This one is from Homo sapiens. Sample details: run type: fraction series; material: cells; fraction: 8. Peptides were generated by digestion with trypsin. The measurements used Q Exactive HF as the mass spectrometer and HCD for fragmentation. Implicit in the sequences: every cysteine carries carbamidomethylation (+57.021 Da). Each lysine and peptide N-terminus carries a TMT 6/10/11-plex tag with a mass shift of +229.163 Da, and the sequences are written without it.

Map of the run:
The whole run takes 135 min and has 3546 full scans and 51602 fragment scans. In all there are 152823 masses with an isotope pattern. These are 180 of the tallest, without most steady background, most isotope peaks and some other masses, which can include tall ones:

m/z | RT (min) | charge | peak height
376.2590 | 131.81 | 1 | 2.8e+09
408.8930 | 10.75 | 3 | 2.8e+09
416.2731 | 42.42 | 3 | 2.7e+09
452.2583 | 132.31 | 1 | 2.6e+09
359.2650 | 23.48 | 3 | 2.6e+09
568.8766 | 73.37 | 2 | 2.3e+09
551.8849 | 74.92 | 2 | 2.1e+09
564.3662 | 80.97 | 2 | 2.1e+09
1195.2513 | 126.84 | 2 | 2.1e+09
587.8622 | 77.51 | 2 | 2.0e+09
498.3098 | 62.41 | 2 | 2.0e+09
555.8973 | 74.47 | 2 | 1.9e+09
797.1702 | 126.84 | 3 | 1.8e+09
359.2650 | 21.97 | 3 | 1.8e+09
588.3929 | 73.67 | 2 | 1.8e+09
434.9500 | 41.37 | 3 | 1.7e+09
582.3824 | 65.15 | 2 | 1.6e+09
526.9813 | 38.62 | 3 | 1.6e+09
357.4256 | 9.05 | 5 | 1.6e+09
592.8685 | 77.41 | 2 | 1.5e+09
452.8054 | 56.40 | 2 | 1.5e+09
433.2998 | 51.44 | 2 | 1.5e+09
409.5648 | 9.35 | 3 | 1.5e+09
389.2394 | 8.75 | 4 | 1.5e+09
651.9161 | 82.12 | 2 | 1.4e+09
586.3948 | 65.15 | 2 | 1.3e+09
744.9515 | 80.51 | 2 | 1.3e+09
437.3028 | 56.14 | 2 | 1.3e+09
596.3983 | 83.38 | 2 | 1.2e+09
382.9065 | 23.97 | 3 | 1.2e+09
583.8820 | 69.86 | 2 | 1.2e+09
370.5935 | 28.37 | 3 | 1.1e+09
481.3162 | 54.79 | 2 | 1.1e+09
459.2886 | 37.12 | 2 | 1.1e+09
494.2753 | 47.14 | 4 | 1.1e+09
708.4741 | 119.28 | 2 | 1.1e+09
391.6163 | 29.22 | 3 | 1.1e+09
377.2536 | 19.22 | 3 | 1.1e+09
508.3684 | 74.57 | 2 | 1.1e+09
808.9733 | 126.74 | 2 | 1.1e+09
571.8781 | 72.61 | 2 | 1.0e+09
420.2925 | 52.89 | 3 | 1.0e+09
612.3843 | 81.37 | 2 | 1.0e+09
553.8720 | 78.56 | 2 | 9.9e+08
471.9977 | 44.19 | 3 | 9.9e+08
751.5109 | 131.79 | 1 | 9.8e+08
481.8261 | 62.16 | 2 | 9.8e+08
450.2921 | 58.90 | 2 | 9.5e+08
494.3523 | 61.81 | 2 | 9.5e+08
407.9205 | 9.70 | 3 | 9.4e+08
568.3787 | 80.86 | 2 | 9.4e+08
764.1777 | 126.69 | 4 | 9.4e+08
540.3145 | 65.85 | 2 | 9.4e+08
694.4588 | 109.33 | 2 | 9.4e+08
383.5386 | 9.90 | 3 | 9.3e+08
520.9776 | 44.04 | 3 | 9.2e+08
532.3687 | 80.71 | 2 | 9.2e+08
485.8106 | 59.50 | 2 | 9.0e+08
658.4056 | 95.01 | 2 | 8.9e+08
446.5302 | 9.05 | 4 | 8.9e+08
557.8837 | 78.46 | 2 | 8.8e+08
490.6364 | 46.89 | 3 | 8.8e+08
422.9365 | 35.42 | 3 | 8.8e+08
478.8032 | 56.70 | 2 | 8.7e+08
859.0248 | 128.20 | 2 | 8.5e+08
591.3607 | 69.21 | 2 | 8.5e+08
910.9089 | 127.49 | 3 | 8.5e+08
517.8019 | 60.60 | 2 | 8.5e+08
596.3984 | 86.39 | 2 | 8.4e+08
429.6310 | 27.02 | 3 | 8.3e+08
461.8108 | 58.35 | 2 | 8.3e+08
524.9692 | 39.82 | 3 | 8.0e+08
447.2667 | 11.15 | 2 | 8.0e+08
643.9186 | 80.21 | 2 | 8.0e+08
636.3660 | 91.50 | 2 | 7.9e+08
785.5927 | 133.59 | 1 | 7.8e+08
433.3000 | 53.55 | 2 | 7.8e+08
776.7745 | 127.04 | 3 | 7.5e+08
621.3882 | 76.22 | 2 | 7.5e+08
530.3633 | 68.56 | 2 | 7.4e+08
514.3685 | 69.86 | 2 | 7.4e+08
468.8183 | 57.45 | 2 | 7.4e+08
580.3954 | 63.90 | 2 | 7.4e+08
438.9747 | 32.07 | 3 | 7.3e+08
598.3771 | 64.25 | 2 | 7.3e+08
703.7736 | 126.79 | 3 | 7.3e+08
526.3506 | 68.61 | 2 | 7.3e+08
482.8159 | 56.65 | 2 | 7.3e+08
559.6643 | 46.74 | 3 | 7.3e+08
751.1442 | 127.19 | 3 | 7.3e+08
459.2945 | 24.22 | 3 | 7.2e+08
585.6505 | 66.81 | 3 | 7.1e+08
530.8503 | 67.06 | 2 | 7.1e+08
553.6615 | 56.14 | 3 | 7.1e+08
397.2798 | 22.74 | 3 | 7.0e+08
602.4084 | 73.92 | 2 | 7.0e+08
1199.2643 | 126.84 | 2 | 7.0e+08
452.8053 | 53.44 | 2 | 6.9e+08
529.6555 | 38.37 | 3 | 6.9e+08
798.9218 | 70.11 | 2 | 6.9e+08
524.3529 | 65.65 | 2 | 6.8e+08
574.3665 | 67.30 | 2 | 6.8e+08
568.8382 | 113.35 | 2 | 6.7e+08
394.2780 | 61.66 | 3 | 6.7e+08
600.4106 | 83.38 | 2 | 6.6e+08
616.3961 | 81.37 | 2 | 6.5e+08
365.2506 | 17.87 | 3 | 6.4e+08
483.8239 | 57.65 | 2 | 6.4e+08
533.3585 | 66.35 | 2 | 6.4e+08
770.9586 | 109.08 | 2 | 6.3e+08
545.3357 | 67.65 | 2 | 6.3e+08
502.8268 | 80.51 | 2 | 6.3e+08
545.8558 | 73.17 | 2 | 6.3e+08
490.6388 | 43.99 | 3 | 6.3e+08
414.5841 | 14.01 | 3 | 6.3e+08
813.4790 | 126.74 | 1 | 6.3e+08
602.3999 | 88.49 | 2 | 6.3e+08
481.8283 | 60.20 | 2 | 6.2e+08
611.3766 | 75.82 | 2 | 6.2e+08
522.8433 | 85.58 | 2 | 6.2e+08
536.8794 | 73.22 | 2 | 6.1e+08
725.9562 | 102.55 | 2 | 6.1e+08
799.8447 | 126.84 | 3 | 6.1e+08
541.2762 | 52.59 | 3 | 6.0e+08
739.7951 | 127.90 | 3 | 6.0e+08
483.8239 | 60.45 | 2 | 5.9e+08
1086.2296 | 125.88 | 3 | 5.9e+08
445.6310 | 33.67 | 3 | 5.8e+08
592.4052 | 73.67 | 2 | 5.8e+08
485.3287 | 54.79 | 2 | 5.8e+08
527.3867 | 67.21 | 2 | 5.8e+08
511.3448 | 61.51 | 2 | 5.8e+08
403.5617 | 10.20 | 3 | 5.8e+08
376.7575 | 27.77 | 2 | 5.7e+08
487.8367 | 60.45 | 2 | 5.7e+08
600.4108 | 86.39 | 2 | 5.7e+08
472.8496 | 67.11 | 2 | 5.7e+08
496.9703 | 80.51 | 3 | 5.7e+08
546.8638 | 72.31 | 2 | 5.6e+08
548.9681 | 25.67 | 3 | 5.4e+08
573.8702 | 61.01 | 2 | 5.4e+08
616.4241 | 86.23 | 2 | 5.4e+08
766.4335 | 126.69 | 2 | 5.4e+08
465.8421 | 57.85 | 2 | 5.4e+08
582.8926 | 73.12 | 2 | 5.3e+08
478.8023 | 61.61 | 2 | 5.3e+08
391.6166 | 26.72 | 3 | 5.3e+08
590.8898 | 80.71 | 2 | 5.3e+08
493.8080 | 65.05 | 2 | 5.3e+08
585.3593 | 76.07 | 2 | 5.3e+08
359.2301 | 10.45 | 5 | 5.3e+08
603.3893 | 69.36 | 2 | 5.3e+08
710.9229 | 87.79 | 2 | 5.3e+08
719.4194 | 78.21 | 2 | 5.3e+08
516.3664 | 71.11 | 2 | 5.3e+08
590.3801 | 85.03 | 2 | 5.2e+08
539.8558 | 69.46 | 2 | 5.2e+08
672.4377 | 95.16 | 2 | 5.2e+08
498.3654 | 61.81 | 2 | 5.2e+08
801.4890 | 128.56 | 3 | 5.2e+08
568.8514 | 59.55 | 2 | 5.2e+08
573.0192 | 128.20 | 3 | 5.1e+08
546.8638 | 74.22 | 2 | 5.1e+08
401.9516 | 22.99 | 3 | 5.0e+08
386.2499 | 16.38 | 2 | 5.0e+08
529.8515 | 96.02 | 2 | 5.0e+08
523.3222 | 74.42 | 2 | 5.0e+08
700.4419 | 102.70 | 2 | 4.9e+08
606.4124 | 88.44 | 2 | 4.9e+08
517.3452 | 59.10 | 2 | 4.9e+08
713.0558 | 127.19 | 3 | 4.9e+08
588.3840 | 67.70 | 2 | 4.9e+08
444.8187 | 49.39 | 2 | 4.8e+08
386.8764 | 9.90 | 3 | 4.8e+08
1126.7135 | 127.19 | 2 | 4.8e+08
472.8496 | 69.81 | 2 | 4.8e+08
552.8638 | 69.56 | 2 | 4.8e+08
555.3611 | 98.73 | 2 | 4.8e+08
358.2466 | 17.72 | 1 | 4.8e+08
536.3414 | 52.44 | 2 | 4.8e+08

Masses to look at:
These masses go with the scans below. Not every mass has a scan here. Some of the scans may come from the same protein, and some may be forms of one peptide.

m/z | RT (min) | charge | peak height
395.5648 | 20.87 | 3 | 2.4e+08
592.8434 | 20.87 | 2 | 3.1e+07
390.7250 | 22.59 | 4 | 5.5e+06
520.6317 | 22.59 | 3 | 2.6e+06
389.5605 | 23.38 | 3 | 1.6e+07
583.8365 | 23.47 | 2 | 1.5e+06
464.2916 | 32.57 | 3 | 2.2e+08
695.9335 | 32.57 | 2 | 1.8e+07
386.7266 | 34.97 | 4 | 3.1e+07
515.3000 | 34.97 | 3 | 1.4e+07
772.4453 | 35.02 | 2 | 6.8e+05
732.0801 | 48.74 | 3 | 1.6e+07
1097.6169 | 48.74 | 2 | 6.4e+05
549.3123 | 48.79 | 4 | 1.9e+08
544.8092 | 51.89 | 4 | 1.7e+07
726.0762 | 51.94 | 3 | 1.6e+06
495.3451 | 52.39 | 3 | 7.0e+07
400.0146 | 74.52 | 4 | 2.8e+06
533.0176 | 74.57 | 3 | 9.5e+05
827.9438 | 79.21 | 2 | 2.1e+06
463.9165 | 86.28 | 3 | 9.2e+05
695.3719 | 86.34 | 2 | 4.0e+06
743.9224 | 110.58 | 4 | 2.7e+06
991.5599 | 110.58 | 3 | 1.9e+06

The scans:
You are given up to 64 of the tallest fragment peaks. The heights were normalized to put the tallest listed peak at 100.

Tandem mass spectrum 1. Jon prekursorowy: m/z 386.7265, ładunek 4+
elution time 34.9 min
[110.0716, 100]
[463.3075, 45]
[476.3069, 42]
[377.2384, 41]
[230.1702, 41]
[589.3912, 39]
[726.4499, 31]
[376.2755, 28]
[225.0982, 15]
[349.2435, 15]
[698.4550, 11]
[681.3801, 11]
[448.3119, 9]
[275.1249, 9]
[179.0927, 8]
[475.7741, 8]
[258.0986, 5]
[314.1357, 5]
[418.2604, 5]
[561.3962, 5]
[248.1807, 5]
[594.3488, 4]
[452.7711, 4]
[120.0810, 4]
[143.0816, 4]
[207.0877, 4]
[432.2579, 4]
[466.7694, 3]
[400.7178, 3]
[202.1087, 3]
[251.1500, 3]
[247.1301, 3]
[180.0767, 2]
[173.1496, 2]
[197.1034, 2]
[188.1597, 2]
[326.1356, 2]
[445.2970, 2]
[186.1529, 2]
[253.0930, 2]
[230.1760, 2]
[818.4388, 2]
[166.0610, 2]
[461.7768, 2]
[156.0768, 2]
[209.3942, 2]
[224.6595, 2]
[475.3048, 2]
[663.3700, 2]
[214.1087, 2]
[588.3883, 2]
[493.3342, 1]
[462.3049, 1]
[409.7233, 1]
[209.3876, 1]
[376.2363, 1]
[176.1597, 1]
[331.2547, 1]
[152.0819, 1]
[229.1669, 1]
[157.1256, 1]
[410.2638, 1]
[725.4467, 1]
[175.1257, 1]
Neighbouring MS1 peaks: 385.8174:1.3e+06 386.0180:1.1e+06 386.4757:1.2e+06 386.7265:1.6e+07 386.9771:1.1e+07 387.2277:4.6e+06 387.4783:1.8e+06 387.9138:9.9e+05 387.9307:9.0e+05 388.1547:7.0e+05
Peptide candidates:
1. FVIHHSMSK | firm
Source protein: ATP-dependent DNA helicase Q1 (RECQL, P46063)
Peak labels: y1 (376.2755), y2 (463.3075), y3 (594.3488), y4 (681.3801), y5 (818.4388), y5(2+) (409.7233), b1 (377.2384), b2 (476.3069), b3 (589.3912), b4 (726.4499), b5(2+) (432.2579), b6(2+) (475.7741), y2-H2O (445.2970), y4-H2O (663.3700), y5-H2O(2+) (400.7178), b6-H2O(2+) (466.7694), a1 (349.2435), a2 (448.3119), a3 (561.3962), a4 (698.4550), int. HS-CO (197.1034), int. HS-H2O (207.0877), int. HS (225.0982), int. HH-CO (247.1301), int. IH (251.1500), int. HH (275.1249), immonium H (110.0716), immonium F (120.0810), cleaved tag (230.1702)

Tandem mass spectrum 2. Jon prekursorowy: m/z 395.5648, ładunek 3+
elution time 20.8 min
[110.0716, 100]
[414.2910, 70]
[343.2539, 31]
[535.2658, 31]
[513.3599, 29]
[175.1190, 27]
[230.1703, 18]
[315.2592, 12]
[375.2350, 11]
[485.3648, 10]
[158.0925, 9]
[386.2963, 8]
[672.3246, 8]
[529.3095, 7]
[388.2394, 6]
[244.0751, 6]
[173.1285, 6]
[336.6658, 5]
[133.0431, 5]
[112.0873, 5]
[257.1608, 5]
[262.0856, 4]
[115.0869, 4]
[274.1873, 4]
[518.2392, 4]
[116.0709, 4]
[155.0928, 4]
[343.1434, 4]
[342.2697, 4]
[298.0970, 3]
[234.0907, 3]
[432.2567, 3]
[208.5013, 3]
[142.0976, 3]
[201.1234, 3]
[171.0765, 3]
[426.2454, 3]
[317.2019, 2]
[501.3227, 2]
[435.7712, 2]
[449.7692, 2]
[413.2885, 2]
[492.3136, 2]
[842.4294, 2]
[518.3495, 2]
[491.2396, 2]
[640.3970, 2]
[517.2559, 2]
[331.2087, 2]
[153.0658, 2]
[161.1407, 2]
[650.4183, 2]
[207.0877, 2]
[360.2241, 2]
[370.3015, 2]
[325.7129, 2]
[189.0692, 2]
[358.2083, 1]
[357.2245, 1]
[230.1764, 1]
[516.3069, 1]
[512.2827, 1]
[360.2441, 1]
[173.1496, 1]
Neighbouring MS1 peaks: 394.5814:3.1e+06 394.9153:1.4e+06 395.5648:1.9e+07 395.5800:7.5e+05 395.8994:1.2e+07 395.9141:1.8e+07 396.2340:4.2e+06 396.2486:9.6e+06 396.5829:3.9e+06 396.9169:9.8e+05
Peptide candidates:
1. IAVHCTVR | firm
Source protein: Large ribosomal subunit protein uL5 (RPL11, P62913)
Peak labels: y1 (175.1190), y2 (274.1873), y3 (375.2350), y4 (535.2658), y5 (672.3246), y5(2+) (336.6658), y7 (842.4294), b1 (343.2539), b2 (414.2910), b3 (513.3599), b4 (650.4183), b4(2+) (325.7129), y1-NH3 (158.0925), y2-NH3 (257.1608), y3-H2O (357.2245), y3-NH3 (358.2083), y4-H2O (517.2559), y4-NH3 (518.2392), a1 (315.2592), a2 (386.2963), a3 (485.3648), int. TV-CO (173.1285), int. TV (201.1234), int. CT-CO (234.0907), int. CT-H2O (244.0751), int. CT (262.0856), int. HC (298.0970), immonium H (110.0716), immonium R-NH3 (112.0873), immonium C(cam) (133.0431), cleaved tag (230.1703)

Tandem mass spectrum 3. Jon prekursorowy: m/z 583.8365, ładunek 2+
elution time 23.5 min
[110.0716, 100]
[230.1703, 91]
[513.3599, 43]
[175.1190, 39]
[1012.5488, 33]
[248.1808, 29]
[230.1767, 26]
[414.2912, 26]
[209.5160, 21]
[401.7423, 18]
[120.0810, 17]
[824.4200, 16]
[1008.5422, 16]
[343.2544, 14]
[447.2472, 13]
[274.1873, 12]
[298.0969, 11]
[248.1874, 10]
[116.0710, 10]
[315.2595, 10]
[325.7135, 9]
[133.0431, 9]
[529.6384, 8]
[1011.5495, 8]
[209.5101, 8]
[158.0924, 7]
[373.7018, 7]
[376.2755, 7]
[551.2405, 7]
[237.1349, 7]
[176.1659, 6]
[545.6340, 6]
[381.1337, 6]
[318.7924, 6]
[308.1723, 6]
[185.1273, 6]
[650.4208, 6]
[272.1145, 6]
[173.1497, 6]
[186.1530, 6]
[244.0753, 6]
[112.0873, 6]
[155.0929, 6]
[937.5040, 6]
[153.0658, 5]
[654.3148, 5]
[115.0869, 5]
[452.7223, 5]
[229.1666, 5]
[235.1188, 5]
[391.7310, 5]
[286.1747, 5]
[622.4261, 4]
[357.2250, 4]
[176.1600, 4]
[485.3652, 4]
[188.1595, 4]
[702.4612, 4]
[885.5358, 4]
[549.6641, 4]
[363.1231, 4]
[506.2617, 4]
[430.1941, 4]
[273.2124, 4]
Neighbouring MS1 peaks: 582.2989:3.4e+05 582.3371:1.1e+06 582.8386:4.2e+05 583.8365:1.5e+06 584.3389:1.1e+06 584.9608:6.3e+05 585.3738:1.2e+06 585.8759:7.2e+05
Compared with scan 2, the neutral mass is about 18.01 Da lighter. Recurring here: that scan's b1, b2, b3, b4, b4(2+), y1 and y2. Shifted by that mass: that scan's y3 to 357.2250, y5 to 654.3148, y7 to 824.4200.
Peptide candidates:
1. IAVHCT[Dehydrated]VR | good
Source protein: Large ribosomal subunit protein uL5 (RPL11, P62913)
Peak labels: y1 (175.1190), y2 (274.1873), y3 (357.2250), y5 (654.3148), y7 (824.4200), b1 (343.2544), b2 (414.2912), b3 (513.3599), b4 (650.4208), b4(2+) (325.7135), b6(2+) (447.2472), y1-NH3 (158.0924), a1 (315.2595), a3 (485.3652), a4 (622.4261), int. AVH (308.1723), int. HCT[Dehydrated]-H2O (363.1231), int. HCT[Dehydrated] (381.1337), immonium H (110.0716), immonium R-NH3 (112.0873), immonium C(cam) (133.0431), cleaved tag (230.1703)

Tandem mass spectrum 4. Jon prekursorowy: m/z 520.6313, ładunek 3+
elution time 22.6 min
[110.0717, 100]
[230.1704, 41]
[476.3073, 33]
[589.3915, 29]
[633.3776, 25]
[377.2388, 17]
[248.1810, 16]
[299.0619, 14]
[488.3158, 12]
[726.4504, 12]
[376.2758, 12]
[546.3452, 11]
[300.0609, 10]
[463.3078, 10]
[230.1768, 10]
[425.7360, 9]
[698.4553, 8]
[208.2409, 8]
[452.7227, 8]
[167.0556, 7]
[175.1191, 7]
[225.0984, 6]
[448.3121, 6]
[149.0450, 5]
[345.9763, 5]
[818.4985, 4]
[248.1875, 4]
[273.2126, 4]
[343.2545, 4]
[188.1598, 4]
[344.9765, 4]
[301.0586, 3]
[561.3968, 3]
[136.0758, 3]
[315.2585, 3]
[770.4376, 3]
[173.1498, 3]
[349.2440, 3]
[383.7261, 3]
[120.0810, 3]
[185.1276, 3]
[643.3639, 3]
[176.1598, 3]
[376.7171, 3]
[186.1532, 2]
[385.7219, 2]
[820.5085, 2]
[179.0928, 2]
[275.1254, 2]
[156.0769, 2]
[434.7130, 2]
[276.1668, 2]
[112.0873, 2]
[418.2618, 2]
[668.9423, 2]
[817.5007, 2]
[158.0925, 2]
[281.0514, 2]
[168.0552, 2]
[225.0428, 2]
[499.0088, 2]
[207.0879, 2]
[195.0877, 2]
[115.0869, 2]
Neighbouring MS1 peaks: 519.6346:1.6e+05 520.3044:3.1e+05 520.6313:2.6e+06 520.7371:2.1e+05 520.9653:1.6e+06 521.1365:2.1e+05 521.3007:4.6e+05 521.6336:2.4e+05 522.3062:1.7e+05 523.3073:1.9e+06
Relative to scan 1, this peptide measures about 16.00 Da heavier. The peaks in common include that scan's b1, b2, b3, b4, y1 and y2.
Peptide candidates:
1. FVIHHSM[Oxidation]SK | firm
Source protein: ATP-dependent DNA helicase Q1 (RECQL, P46063)
Peak labels: y1 (376.2758), y2 (463.3078), b1 (377.2388), b2 (476.3073), b3 (589.3915), b4 (726.4504), y3-CH4SO (546.3452), y4-CH4SO (633.3776), y5-CH4SO (770.4376), a1 (349.2440), a2 (448.3121), a3 (561.3968), a4 (698.4553), int. HS-H2O (207.0879), int. HS (225.0984), int. HH (275.1254), immonium H (110.0717), immonium F (120.0810), cleaved tag (230.1704)

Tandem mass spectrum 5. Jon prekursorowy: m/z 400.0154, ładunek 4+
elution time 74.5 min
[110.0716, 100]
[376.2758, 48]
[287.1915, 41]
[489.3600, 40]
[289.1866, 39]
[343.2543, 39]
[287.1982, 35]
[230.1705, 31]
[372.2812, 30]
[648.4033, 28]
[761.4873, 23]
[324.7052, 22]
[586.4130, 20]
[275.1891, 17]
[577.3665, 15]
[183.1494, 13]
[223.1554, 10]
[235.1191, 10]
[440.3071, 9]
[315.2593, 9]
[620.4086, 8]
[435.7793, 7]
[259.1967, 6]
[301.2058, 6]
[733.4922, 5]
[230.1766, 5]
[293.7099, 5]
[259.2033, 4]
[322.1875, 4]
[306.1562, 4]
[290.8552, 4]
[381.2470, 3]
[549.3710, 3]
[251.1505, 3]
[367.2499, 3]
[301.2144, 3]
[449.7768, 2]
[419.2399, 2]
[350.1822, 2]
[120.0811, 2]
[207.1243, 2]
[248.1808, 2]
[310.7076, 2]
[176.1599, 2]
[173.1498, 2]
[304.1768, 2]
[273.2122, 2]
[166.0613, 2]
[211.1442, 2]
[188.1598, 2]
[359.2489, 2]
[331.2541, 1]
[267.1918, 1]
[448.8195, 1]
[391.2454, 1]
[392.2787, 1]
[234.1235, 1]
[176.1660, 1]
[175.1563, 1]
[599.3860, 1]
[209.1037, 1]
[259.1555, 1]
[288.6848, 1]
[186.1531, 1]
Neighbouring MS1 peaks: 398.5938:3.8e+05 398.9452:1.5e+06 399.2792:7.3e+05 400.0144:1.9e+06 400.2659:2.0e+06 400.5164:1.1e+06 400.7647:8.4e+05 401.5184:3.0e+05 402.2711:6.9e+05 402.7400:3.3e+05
Peptide candidates:
1. LPHALHIPLK | firm
Source protein: Adenylyltransferase and sulfurtransferase MOCS3 (MOCS3, O95396)
Peak labels: y1 (376.2758), y2 (489.3600), y3 (586.4130), y3(2+) (293.7099), b1 (343.2543), b2 (440.3071), b3 (577.3665), b3(2+) (289.1866), b4 (648.4033), b4(2+) (324.7052), b5 (761.4873), b5(2+) (381.2470), b6(2+) (449.7768), y1-NH3 (359.2489), a1 (315.2593), a3 (549.3710), a4 (620.4086), a5 (733.4922), int. IP-CO (183.1494), int. PH-CO (207.1243), int. HA (209.1037), int. IP (211.1442), int. LH-CO (223.1554), int. PH (235.1191), int. LH (251.1505), int. PHA (306.1562), int. HAL (322.1875), int. PHAL (419.2399), immonium H (110.0716), cleaved tag (230.1705)

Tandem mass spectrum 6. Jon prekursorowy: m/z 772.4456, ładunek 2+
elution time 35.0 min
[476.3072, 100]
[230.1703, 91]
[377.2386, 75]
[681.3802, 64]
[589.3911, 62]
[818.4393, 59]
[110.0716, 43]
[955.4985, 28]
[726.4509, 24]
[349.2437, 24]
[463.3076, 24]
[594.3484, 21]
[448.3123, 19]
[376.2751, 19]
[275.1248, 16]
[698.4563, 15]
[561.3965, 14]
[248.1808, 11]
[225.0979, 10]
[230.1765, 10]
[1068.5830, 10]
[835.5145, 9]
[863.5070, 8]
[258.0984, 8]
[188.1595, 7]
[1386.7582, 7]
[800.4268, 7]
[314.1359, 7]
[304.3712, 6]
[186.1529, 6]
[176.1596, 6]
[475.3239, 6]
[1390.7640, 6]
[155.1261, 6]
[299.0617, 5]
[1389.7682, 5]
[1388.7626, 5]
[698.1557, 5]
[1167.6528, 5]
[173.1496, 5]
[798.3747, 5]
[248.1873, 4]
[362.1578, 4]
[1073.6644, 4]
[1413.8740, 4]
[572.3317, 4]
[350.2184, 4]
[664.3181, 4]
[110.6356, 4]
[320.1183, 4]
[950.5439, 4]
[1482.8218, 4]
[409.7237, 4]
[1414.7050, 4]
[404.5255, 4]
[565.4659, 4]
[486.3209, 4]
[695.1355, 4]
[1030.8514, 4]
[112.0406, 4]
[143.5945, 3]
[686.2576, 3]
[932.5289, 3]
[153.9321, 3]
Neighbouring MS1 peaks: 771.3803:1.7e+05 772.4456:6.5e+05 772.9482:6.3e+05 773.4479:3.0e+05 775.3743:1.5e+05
The same neutral mass as scan 1, at another charge and at about the same time. Recurring here: scan 1's b3, b4, y1, y2, y3, y4, y5 and y5(2+).
Peptide candidates:
1. FVIHHSMSK | firm
Source protein: ATP-dependent DNA helicase Q1 (RECQL, P46063)
Peak labels: y1 (376.2751), y2 (463.3076), y3 (594.3484), y4 (681.3802), y5 (818.4393), y5(2+) (409.7237), y6 (955.4985), y7 (1068.5830), y8 (1167.6528), b1 (377.2386), b2 (476.3072), b3 (589.3911), b4 (726.4509), b5 (863.5070), b6 (950.5439), y5-H2O (800.4268), b6-H2O (932.5289), a1 (349.2437), a2 (448.3123), a3 (561.3965), a4 (698.4563), a5 (835.5145), int. HS (225.0979), int. HH (275.1248), int. VIH (350.2184), int. HHS (362.1578), immonium H (110.0716), cleaved tag (230.1703)

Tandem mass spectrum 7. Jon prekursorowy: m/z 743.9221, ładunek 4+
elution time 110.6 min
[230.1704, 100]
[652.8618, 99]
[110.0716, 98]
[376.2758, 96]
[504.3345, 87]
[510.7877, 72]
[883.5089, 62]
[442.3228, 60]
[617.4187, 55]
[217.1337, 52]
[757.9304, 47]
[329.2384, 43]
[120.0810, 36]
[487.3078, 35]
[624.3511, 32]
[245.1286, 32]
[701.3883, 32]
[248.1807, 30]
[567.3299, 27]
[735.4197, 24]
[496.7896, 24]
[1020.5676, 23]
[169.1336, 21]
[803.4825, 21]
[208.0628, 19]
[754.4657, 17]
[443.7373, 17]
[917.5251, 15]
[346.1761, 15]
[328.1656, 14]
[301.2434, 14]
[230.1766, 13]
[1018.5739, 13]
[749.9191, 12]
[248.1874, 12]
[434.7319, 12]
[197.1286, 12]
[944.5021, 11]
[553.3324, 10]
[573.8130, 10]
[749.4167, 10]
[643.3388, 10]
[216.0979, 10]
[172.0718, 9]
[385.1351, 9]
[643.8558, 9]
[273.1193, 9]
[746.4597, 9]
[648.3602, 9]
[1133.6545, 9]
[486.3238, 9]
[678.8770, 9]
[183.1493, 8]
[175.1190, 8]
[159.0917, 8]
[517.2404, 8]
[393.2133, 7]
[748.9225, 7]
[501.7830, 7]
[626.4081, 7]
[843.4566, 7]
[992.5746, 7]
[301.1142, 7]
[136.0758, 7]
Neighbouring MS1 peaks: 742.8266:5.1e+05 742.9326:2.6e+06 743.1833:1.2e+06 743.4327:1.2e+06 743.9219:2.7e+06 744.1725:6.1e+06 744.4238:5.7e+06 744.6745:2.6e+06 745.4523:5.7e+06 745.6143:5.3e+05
Peptide candidates:
1. VIPSQEHLNGPLPVPFTNGEIQK | firm
Source protein: Na(+)/H(+) exchange regulatory cofactor NHE-RF1 (NHERF1, O14745)
Peak labels: y1 (376.2758), y2 (504.3345), y3 (617.4187), y4 (746.4597), y5 (803.4825), y6 (917.5251), y7 (1018.5739), b1 (329.2384), b2 (442.3228), b4 (626.4081), b5 (754.4657), b6 (883.5089), b7 (1020.5676), b7(2+) (510.7877), b8 (1133.6545), b8(2+) (567.3299), b9(2+) (624.3511), b10(2+) (652.8618), b11(2+) (701.3883), b12(2+) (757.9304), y2-H2O (486.3238), y2-NH3 (487.3078), b7-H2O(2+) (501.7830), b10-H2O(2+) (643.8558), b12-H2O(2+) (748.9225), b12-NH3(2+) (749.4167), a1 (301.2434), a7 (992.5746), int. PV-CO (169.1336), int. NG (172.0718), int. PV (197.1286), int. SQ (216.0979), int. PF-CO (217.1337), int. PF (245.1286), int. TNG (273.1193), int. NGE (301.1142), int. PFT-H2O (328.1656), int. PFT (346.1761), int. PFTNG (517.2404), immonium H (110.0716), immonium F (120.0810), cleaved tag (230.1704), b12-NH3(2+)+i (749.9191)

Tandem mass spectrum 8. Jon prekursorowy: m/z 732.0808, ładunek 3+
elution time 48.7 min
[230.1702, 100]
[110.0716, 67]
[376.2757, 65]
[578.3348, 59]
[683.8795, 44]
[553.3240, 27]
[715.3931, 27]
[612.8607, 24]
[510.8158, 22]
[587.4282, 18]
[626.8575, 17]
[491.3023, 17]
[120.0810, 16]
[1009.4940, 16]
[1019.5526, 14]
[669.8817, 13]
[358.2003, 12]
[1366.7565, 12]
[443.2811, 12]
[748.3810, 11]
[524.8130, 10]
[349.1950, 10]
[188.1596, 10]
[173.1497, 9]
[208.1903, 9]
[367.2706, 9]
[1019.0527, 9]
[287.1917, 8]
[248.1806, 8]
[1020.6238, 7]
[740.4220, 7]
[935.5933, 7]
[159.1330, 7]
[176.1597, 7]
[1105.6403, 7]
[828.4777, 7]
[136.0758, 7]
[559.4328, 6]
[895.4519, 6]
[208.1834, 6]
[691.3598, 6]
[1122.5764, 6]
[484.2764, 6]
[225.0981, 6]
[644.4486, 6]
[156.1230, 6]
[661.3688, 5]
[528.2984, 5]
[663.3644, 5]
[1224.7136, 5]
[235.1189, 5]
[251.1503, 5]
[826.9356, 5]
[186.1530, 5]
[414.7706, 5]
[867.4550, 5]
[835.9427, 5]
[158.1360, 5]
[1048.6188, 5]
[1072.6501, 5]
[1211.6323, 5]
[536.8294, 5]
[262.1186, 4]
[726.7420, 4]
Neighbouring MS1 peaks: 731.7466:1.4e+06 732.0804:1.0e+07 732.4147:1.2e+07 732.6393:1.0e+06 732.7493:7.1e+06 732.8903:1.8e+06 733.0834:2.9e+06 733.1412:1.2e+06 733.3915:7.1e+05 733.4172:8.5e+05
Peptide candidates:
1. KGPSGYGFNLHSDK | firm
Source protein: Na(+)/H(+) exchange regulatory cofactor NHE-RF1 (NHERF1, O14745)
Peak labels: y1 (376.2757), y2 (491.3023), y3 (578.3348), y4 (715.3931), y4(2+) (358.2003), y5 (828.4777), b1 (587.4282), b2 (644.4486), b4(2+) (414.7706), b5(2+) (443.2811), b6 (1048.6188), b6(2+) (524.8130), b7 (1105.6403), b7(2+) (553.3240), b8(2+) (626.8575), b9 (1366.7565), b9(2+) (683.8795), b10(2+) (740.4220), y4-H2O(2+) (349.1950), a1 (559.4328), a6 (1020.6238), int. HS (225.0981), int. LH (251.1503), int. FN (262.1186), immonium H (110.0716), immonium F (120.0810), immonium Y (136.0758), cleaved tag (230.1702)

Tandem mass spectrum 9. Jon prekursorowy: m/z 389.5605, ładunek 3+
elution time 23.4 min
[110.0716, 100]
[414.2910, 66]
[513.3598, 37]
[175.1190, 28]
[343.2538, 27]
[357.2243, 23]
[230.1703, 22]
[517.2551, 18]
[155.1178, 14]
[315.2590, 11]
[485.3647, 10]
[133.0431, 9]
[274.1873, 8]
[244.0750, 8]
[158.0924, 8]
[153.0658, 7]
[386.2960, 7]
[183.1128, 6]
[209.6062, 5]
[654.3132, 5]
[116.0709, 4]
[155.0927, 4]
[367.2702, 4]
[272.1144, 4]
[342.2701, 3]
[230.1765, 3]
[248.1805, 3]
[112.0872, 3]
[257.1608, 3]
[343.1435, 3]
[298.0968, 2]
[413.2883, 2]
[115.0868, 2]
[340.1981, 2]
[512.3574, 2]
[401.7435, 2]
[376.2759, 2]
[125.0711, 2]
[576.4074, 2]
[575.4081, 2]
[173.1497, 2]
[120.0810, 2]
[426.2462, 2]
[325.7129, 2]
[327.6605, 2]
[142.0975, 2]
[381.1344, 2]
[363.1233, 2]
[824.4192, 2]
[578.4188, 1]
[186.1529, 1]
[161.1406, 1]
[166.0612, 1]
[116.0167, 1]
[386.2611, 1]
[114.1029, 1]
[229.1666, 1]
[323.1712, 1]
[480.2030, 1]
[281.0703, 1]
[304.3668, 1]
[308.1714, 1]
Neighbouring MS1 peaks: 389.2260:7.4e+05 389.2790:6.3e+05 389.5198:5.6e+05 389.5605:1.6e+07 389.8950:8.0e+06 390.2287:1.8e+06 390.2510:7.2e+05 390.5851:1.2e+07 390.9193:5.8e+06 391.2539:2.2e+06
The same neutral mass as scan 3, at another charge and at about the same time. Shared peaks include that scan's b2, b3, b4(2+), y1, y2, y3, y5 and y7.
Peptide candidates:
1. IAVHCT[Dehydrated]VR | good
Source protein: Large ribosomal subunit protein uL5 (RPL11, P62913)
Peak labels: y1 (175.1190), y2 (274.1873), y3 (357.2243), y4 (517.2551), y5 (654.3132), y5(2+) (327.6605), y7 (824.4192), b1 (343.2538), b2 (414.2910), b3 (513.3598), b4(2+) (325.7129), y1-NH3 (158.0924), y2-NH3 (257.1608), y3-NH3 (340.1981), a1 (315.2590), a2 (386.2960), a3 (485.3647), int. T[Dehydrated]V-CO (155.1178), int. T[Dehydrated]V (183.1128), int. CT[Dehydrated] (244.0750), int. HC (298.0968), int. AVH (308.1714), int. CT[Dehydrated]V (343.1435), int. HCT[Dehydrated]-H2O (363.1233), int. HCT[Dehydrated] (381.1344), int. VHCT[Dehydrated] (480.2030), immonium H (110.0716), immonium R-NH3 (112.0872), immonium C(cam) (133.0431), cleaved tag (230.1703)

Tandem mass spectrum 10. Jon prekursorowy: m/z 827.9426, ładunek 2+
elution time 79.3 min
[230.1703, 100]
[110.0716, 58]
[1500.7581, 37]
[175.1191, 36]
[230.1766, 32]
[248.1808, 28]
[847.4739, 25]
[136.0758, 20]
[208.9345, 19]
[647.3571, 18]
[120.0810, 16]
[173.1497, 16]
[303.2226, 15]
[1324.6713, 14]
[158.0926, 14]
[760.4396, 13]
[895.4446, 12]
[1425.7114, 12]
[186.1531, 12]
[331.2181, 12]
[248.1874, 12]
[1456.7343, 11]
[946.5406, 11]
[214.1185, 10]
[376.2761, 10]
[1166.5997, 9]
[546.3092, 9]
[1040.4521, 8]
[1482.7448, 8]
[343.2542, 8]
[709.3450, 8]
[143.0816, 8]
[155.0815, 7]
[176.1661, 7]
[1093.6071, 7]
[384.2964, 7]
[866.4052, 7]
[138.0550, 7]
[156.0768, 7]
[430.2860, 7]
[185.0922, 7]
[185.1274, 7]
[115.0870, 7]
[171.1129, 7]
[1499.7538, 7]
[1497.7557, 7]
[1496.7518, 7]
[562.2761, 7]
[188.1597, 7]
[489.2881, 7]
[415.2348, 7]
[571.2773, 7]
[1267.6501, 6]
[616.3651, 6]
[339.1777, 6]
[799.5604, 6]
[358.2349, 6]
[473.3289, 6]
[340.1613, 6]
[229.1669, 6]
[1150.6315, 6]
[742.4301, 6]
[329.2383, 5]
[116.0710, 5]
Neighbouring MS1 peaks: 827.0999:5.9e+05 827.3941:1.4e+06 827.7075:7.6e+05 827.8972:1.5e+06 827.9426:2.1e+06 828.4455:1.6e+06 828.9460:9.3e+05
Peptide candidates:
1. TGTGTLSVFGMQAR | firm
Source protein: Thymidylate synthase (TYMS, P04818)
Peak labels: y1 (175.1191), y5 (562.2761), y6 (709.3450), y8 (895.4446), y11 (1166.5997), y12 (1267.6501), y13 (1324.6713), b1 (331.2181), b3 (489.2881), b4 (546.3092), b5 (647.3571), b6 (760.4396), b7 (847.4739), b8 (946.5406), b9 (1093.6071), b10 (1150.6315), y1-NH3 (158.0926), b6-H2O (742.4301), a1 (303.2226), immonium F (120.0810), cleaved tag (230.1703)

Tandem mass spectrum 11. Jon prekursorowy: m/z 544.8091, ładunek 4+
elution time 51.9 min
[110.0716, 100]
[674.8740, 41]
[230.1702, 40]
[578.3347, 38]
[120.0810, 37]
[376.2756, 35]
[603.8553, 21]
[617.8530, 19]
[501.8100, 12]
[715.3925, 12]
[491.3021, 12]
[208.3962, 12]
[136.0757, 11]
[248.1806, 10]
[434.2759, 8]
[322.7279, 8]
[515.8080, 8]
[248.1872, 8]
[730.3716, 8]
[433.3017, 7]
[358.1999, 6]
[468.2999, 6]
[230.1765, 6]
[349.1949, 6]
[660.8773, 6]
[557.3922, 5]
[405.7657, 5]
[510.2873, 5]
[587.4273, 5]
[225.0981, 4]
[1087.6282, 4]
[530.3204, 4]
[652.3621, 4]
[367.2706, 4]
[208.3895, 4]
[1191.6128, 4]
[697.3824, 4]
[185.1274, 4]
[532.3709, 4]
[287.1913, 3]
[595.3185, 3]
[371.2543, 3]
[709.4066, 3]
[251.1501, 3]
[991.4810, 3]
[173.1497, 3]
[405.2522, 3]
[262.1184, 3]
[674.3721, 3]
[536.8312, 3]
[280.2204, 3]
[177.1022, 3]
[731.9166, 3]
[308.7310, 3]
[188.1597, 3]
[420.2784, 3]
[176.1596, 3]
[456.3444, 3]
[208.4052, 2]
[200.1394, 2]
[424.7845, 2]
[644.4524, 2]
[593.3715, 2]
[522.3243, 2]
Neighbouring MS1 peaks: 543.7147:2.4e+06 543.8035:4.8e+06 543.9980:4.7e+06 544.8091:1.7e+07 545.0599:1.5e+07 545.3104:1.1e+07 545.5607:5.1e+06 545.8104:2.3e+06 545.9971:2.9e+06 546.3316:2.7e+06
Compared with scan 8, this peptide measures about 18.01 Da lighter. Recurring here: that scan's b1, b2, y1, y2, y3, y4 and y4(2+). Shifted by that mass, divided by the ion's charge: that scan's b4(2+) to 405.7657, b5(2+) to 434.2759, b6(2+) to 515.8080, b7 to 1087.6282, b8(2+) to 617.8530.
Peptide candidates:
1. KGPS[Dehydrated]GYGFNLHSDK | good
Source protein: Na(+)/H(+) exchange regulatory cofactor NHE-RF1 (NHERF1, O14745)
Peak labels: y1 (376.2756), y2 (491.3021), y3 (578.3347), y4 (715.3925), y4(2+) (358.1999), b1 (587.4273), b2 (644.4524), b2(2+) (322.7279), b3(2+) (371.2543), b4(2+) (405.7657), b5(2+) (434.2759), b6(2+) (515.8080), b7 (1087.6282), b8(2+) (617.8530), b9(2+) (674.8740), y4-H2O (697.3824), y4-H2O(2+) (349.1949), int. HS (225.0981), int. LH (251.1501), int. FN (262.1184), immonium H (110.0716), immonium F (120.0810), immonium Y (136.0757), cleaved tag (230.1702)

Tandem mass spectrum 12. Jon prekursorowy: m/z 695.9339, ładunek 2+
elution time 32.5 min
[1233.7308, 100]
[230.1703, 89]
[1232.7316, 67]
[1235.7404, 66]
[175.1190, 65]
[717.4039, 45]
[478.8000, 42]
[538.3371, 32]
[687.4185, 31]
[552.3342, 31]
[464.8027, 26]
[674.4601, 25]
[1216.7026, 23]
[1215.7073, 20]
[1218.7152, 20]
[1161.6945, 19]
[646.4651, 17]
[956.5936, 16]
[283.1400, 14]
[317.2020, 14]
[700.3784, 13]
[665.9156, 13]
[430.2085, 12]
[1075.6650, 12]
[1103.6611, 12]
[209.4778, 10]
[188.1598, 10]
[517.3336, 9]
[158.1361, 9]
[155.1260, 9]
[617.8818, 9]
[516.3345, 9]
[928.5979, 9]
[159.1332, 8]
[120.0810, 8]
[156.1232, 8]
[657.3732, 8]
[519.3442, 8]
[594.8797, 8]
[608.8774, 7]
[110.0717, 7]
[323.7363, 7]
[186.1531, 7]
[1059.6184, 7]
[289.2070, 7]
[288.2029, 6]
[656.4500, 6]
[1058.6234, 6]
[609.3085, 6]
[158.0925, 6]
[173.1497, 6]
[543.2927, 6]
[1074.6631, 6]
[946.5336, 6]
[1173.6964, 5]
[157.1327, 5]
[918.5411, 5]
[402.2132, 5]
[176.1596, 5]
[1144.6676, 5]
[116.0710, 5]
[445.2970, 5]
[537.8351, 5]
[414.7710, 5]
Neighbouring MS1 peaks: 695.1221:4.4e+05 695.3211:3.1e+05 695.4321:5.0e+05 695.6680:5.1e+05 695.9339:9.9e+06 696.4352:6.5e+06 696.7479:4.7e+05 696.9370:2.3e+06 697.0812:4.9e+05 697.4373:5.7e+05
Peptide candidates:
1. SKPGQFIR | firm
Source protein: Na(+)/H(+) exchange regulatory cofactor NHE-RF1 (NHERF1, O14745)
Peak labels: y1 (175.1190), y2 (288.2029), y6 (717.4039), y7 (1074.6631), y7(2+) (537.8351), b1 (317.2020), b2 (674.4601), b4(2+) (414.7710), b5 (956.5936), b5(2+) (478.8000), b6 (1103.6611), b6(2+) (552.3342), b7(2+) (608.8774), y1-NH3 (158.0925), y6-NH3 (700.3784), b2-H2O (656.4500), a1 (289.2070), a2 (646.4651), a5 (928.5979), a6 (1075.6650), precursor-NH3(2+) (687.4185), int. PGQ (283.1400), int. PGQF (430.2085), int. PGQFI (543.2927), immonium F (120.0810), cleaved tag (230.1703)

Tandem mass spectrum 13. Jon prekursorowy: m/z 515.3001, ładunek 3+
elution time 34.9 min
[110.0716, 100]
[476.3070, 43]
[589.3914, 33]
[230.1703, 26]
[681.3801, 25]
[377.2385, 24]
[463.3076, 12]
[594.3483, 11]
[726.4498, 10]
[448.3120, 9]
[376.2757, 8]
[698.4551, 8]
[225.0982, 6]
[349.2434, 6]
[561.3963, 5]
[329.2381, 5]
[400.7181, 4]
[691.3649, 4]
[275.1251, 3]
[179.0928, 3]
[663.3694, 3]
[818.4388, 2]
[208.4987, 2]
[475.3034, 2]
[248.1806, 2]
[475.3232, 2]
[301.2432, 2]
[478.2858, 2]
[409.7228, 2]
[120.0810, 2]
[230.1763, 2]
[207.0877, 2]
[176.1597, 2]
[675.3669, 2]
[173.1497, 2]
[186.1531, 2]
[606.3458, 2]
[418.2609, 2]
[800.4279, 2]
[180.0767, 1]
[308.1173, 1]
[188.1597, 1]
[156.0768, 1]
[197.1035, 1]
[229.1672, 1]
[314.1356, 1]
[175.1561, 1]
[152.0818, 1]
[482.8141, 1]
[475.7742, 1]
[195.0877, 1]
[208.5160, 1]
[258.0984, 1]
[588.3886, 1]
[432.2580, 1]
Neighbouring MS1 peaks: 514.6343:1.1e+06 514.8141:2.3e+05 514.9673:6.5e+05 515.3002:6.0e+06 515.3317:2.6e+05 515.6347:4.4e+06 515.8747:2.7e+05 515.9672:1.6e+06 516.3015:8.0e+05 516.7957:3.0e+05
Same neutral mass as scan 1, at another charge and at about the same time. Recurring here: that scan's b5(2+), b6(2+), y1, y2, y3, y4, y5 and y5(2+).
Peptide candidates:
1. FVIHHSMSK | firm
Source protein: ATP-dependent DNA helicase Q1 (RECQL, P46063)
Peak labels: y1 (376.2757), y2 (463.3076), y3 (594.3483), y4 (681.3801), y5 (818.4388), y5(2+) (409.7228), b1 (377.2385), b2 (476.3070), b3 (589.3914), b4 (726.4498), b5(2+) (432.2580), b6(2+) (475.7742), y4-H2O (663.3694), y5-H2O (800.4279), y5-H2O(2+) (400.7181), a1 (349.2434), a2 (448.3120), a3 (561.3963), a4 (698.4551), int. HS-CO (197.1035), int. HS-H2O (207.0877), int. HS (225.0982), int. HH (275.1251), immonium H (110.0716), immonium F (120.0810), cleaved tag (230.1703)

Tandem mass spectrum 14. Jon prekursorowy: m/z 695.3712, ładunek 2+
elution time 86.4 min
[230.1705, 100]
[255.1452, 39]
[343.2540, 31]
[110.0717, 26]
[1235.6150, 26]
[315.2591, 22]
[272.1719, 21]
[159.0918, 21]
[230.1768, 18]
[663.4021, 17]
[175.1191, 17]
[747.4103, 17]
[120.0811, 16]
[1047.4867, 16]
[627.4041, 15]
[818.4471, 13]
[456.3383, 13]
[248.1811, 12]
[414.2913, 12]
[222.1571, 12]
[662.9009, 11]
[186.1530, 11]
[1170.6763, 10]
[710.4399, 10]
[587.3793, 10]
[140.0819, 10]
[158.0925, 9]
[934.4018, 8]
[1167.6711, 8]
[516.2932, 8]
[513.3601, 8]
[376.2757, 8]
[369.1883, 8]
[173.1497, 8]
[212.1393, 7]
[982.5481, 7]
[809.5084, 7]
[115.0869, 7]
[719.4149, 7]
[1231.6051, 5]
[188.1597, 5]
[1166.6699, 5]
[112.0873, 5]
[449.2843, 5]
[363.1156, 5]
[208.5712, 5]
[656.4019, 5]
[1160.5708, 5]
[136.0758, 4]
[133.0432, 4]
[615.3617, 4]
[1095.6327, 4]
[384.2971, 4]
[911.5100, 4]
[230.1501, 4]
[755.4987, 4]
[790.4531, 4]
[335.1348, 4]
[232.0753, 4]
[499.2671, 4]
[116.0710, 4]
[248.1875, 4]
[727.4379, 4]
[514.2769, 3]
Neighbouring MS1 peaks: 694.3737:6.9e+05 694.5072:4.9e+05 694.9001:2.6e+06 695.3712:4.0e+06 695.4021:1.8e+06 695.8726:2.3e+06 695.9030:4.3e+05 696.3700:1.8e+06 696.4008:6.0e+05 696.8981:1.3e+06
Peptide candidates:
1. IIMCAWNPR | firm
Source protein: Thymidylate synthase (TYMS, P04818)
Peak labels: y1 (175.1191), y2 (272.1719), y7 (934.4018), y8 (1047.4867), b1 (343.2540), b2 (456.3383), b3 (587.3793), b4 (747.4103), b5 (818.4471), y1-NH3 (158.0925), y2-NH3 (255.1452), y3-NH3 (369.1883), a1 (315.2591), a4 (719.4149), a5 (790.4531), int. MCA (363.1156), immonium R-NH3 (112.0873), immonium C(cam) (133.0432), immonium W (159.0918), cleaved tag (230.1705)

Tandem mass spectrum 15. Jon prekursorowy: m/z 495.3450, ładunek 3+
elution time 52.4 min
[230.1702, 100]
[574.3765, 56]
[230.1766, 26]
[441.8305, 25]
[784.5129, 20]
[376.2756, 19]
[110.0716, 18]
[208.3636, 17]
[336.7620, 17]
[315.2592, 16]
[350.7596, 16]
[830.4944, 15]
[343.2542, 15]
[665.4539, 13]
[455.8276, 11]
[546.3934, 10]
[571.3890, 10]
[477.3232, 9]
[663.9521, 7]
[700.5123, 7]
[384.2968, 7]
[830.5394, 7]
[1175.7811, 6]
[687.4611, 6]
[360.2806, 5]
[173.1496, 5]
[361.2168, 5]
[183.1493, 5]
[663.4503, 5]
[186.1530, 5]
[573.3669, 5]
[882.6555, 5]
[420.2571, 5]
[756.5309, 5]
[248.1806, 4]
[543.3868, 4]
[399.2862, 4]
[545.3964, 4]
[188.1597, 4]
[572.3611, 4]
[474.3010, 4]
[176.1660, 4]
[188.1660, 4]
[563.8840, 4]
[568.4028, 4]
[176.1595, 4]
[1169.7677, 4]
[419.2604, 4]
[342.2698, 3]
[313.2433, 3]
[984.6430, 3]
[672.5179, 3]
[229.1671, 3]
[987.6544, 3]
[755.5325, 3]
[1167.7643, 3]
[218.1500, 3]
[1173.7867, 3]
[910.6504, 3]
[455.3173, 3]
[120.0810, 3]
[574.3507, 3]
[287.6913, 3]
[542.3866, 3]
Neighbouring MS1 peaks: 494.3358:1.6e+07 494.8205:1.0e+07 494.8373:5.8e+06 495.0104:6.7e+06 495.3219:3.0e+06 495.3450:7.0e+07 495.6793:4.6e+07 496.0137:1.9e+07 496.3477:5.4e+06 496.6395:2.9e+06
Peptide candidates:
1. IKPLPTK | good
Source protein: Lysine-specific histone demethylase 1A (KDM1A, O60341) (or a close relative)
Peak labels: y1 (376.2756), y2 (477.3232), y3 (574.3765), y3(2+) (287.6913), y4 (687.4611), y5 (784.5129), y6(2+) (571.3890), b1 (343.2542), b2 (700.5123), b2(2+) (350.7596), b3(2+) (399.2862), b4 (910.6504), b4(2+) (455.8276), a1 (315.2592), a2 (672.5179), a4 (882.6555), int. KPL (568.4028), int. KPLP (665.4539), cleaved tag (230.1702)

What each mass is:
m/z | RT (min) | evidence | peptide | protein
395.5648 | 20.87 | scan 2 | IAVHCTVR | RPL11
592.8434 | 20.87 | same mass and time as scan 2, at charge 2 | IAVHCTVR | RPL11
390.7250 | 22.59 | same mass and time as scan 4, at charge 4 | FVIHHSM[Oxidation]SK | RECQL
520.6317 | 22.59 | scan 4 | FVIHHSM[Oxidation]SK | RECQL
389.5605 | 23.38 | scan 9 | IAVHCT[Dehydrated]VR | RPL11
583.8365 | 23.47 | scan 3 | IAVHCT[Dehydrated]VR | RPL11
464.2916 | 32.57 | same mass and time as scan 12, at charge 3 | SKPGQFIR | NHERF1
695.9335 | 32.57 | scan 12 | SKPGQFIR | NHERF1
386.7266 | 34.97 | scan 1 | FVIHHSMSK | RECQL
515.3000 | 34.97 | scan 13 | FVIHHSMSK | RECQL
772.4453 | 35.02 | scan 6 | FVIHHSMSK | RECQL
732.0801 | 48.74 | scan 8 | KGPSGYGFNLHSDK | NHERF1
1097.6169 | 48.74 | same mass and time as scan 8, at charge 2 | KGPSGYGFNLHSDK | NHERF1
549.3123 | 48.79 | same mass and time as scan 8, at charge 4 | KGPSGYGFNLHSDK | NHERF1
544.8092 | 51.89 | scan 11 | KGPS[Dehydrated]GYGFNLHSDK | NHERF1
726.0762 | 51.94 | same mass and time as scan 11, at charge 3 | KGPS[Dehydrated]GYGFNLHSDK | NHERF1
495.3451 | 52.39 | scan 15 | IKPLPTK | KDM1A (or a close relative)
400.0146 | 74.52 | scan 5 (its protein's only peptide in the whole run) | LPHALHIPLK | MOCS3 (rests on one peptide)
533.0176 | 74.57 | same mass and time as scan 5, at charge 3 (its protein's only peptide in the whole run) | LPHALHIPLK | MOCS3 (rests on one peptide)
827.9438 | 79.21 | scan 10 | TGTGTLSVFGMQAR | TYMS
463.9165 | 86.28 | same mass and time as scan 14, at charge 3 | IIMCAWNPR | TYMS
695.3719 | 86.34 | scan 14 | IIMCAWNPR | TYMS
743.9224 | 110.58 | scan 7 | VIPSQEHLNGPLPVPFTNGEIQK | NHERF1
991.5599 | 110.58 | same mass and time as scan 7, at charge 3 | VIPSQEHLNGPLPVPFTNGEIQK | NHERF1

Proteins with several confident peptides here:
- Scans 7, 8, 11 and 12: 3 peptides of Na(+)/H(+) exchange regulatory cofactor NHE-RF1 (NHERF1, O14745). These scans cover residues 159-180 and 244-266 of its 358 residues.
- Scans 10 and 14: 2 peptides of Thymidylate synthase (TYMS, P04818). These scans cover residues 51-64 and 177-185 of its 313 residues.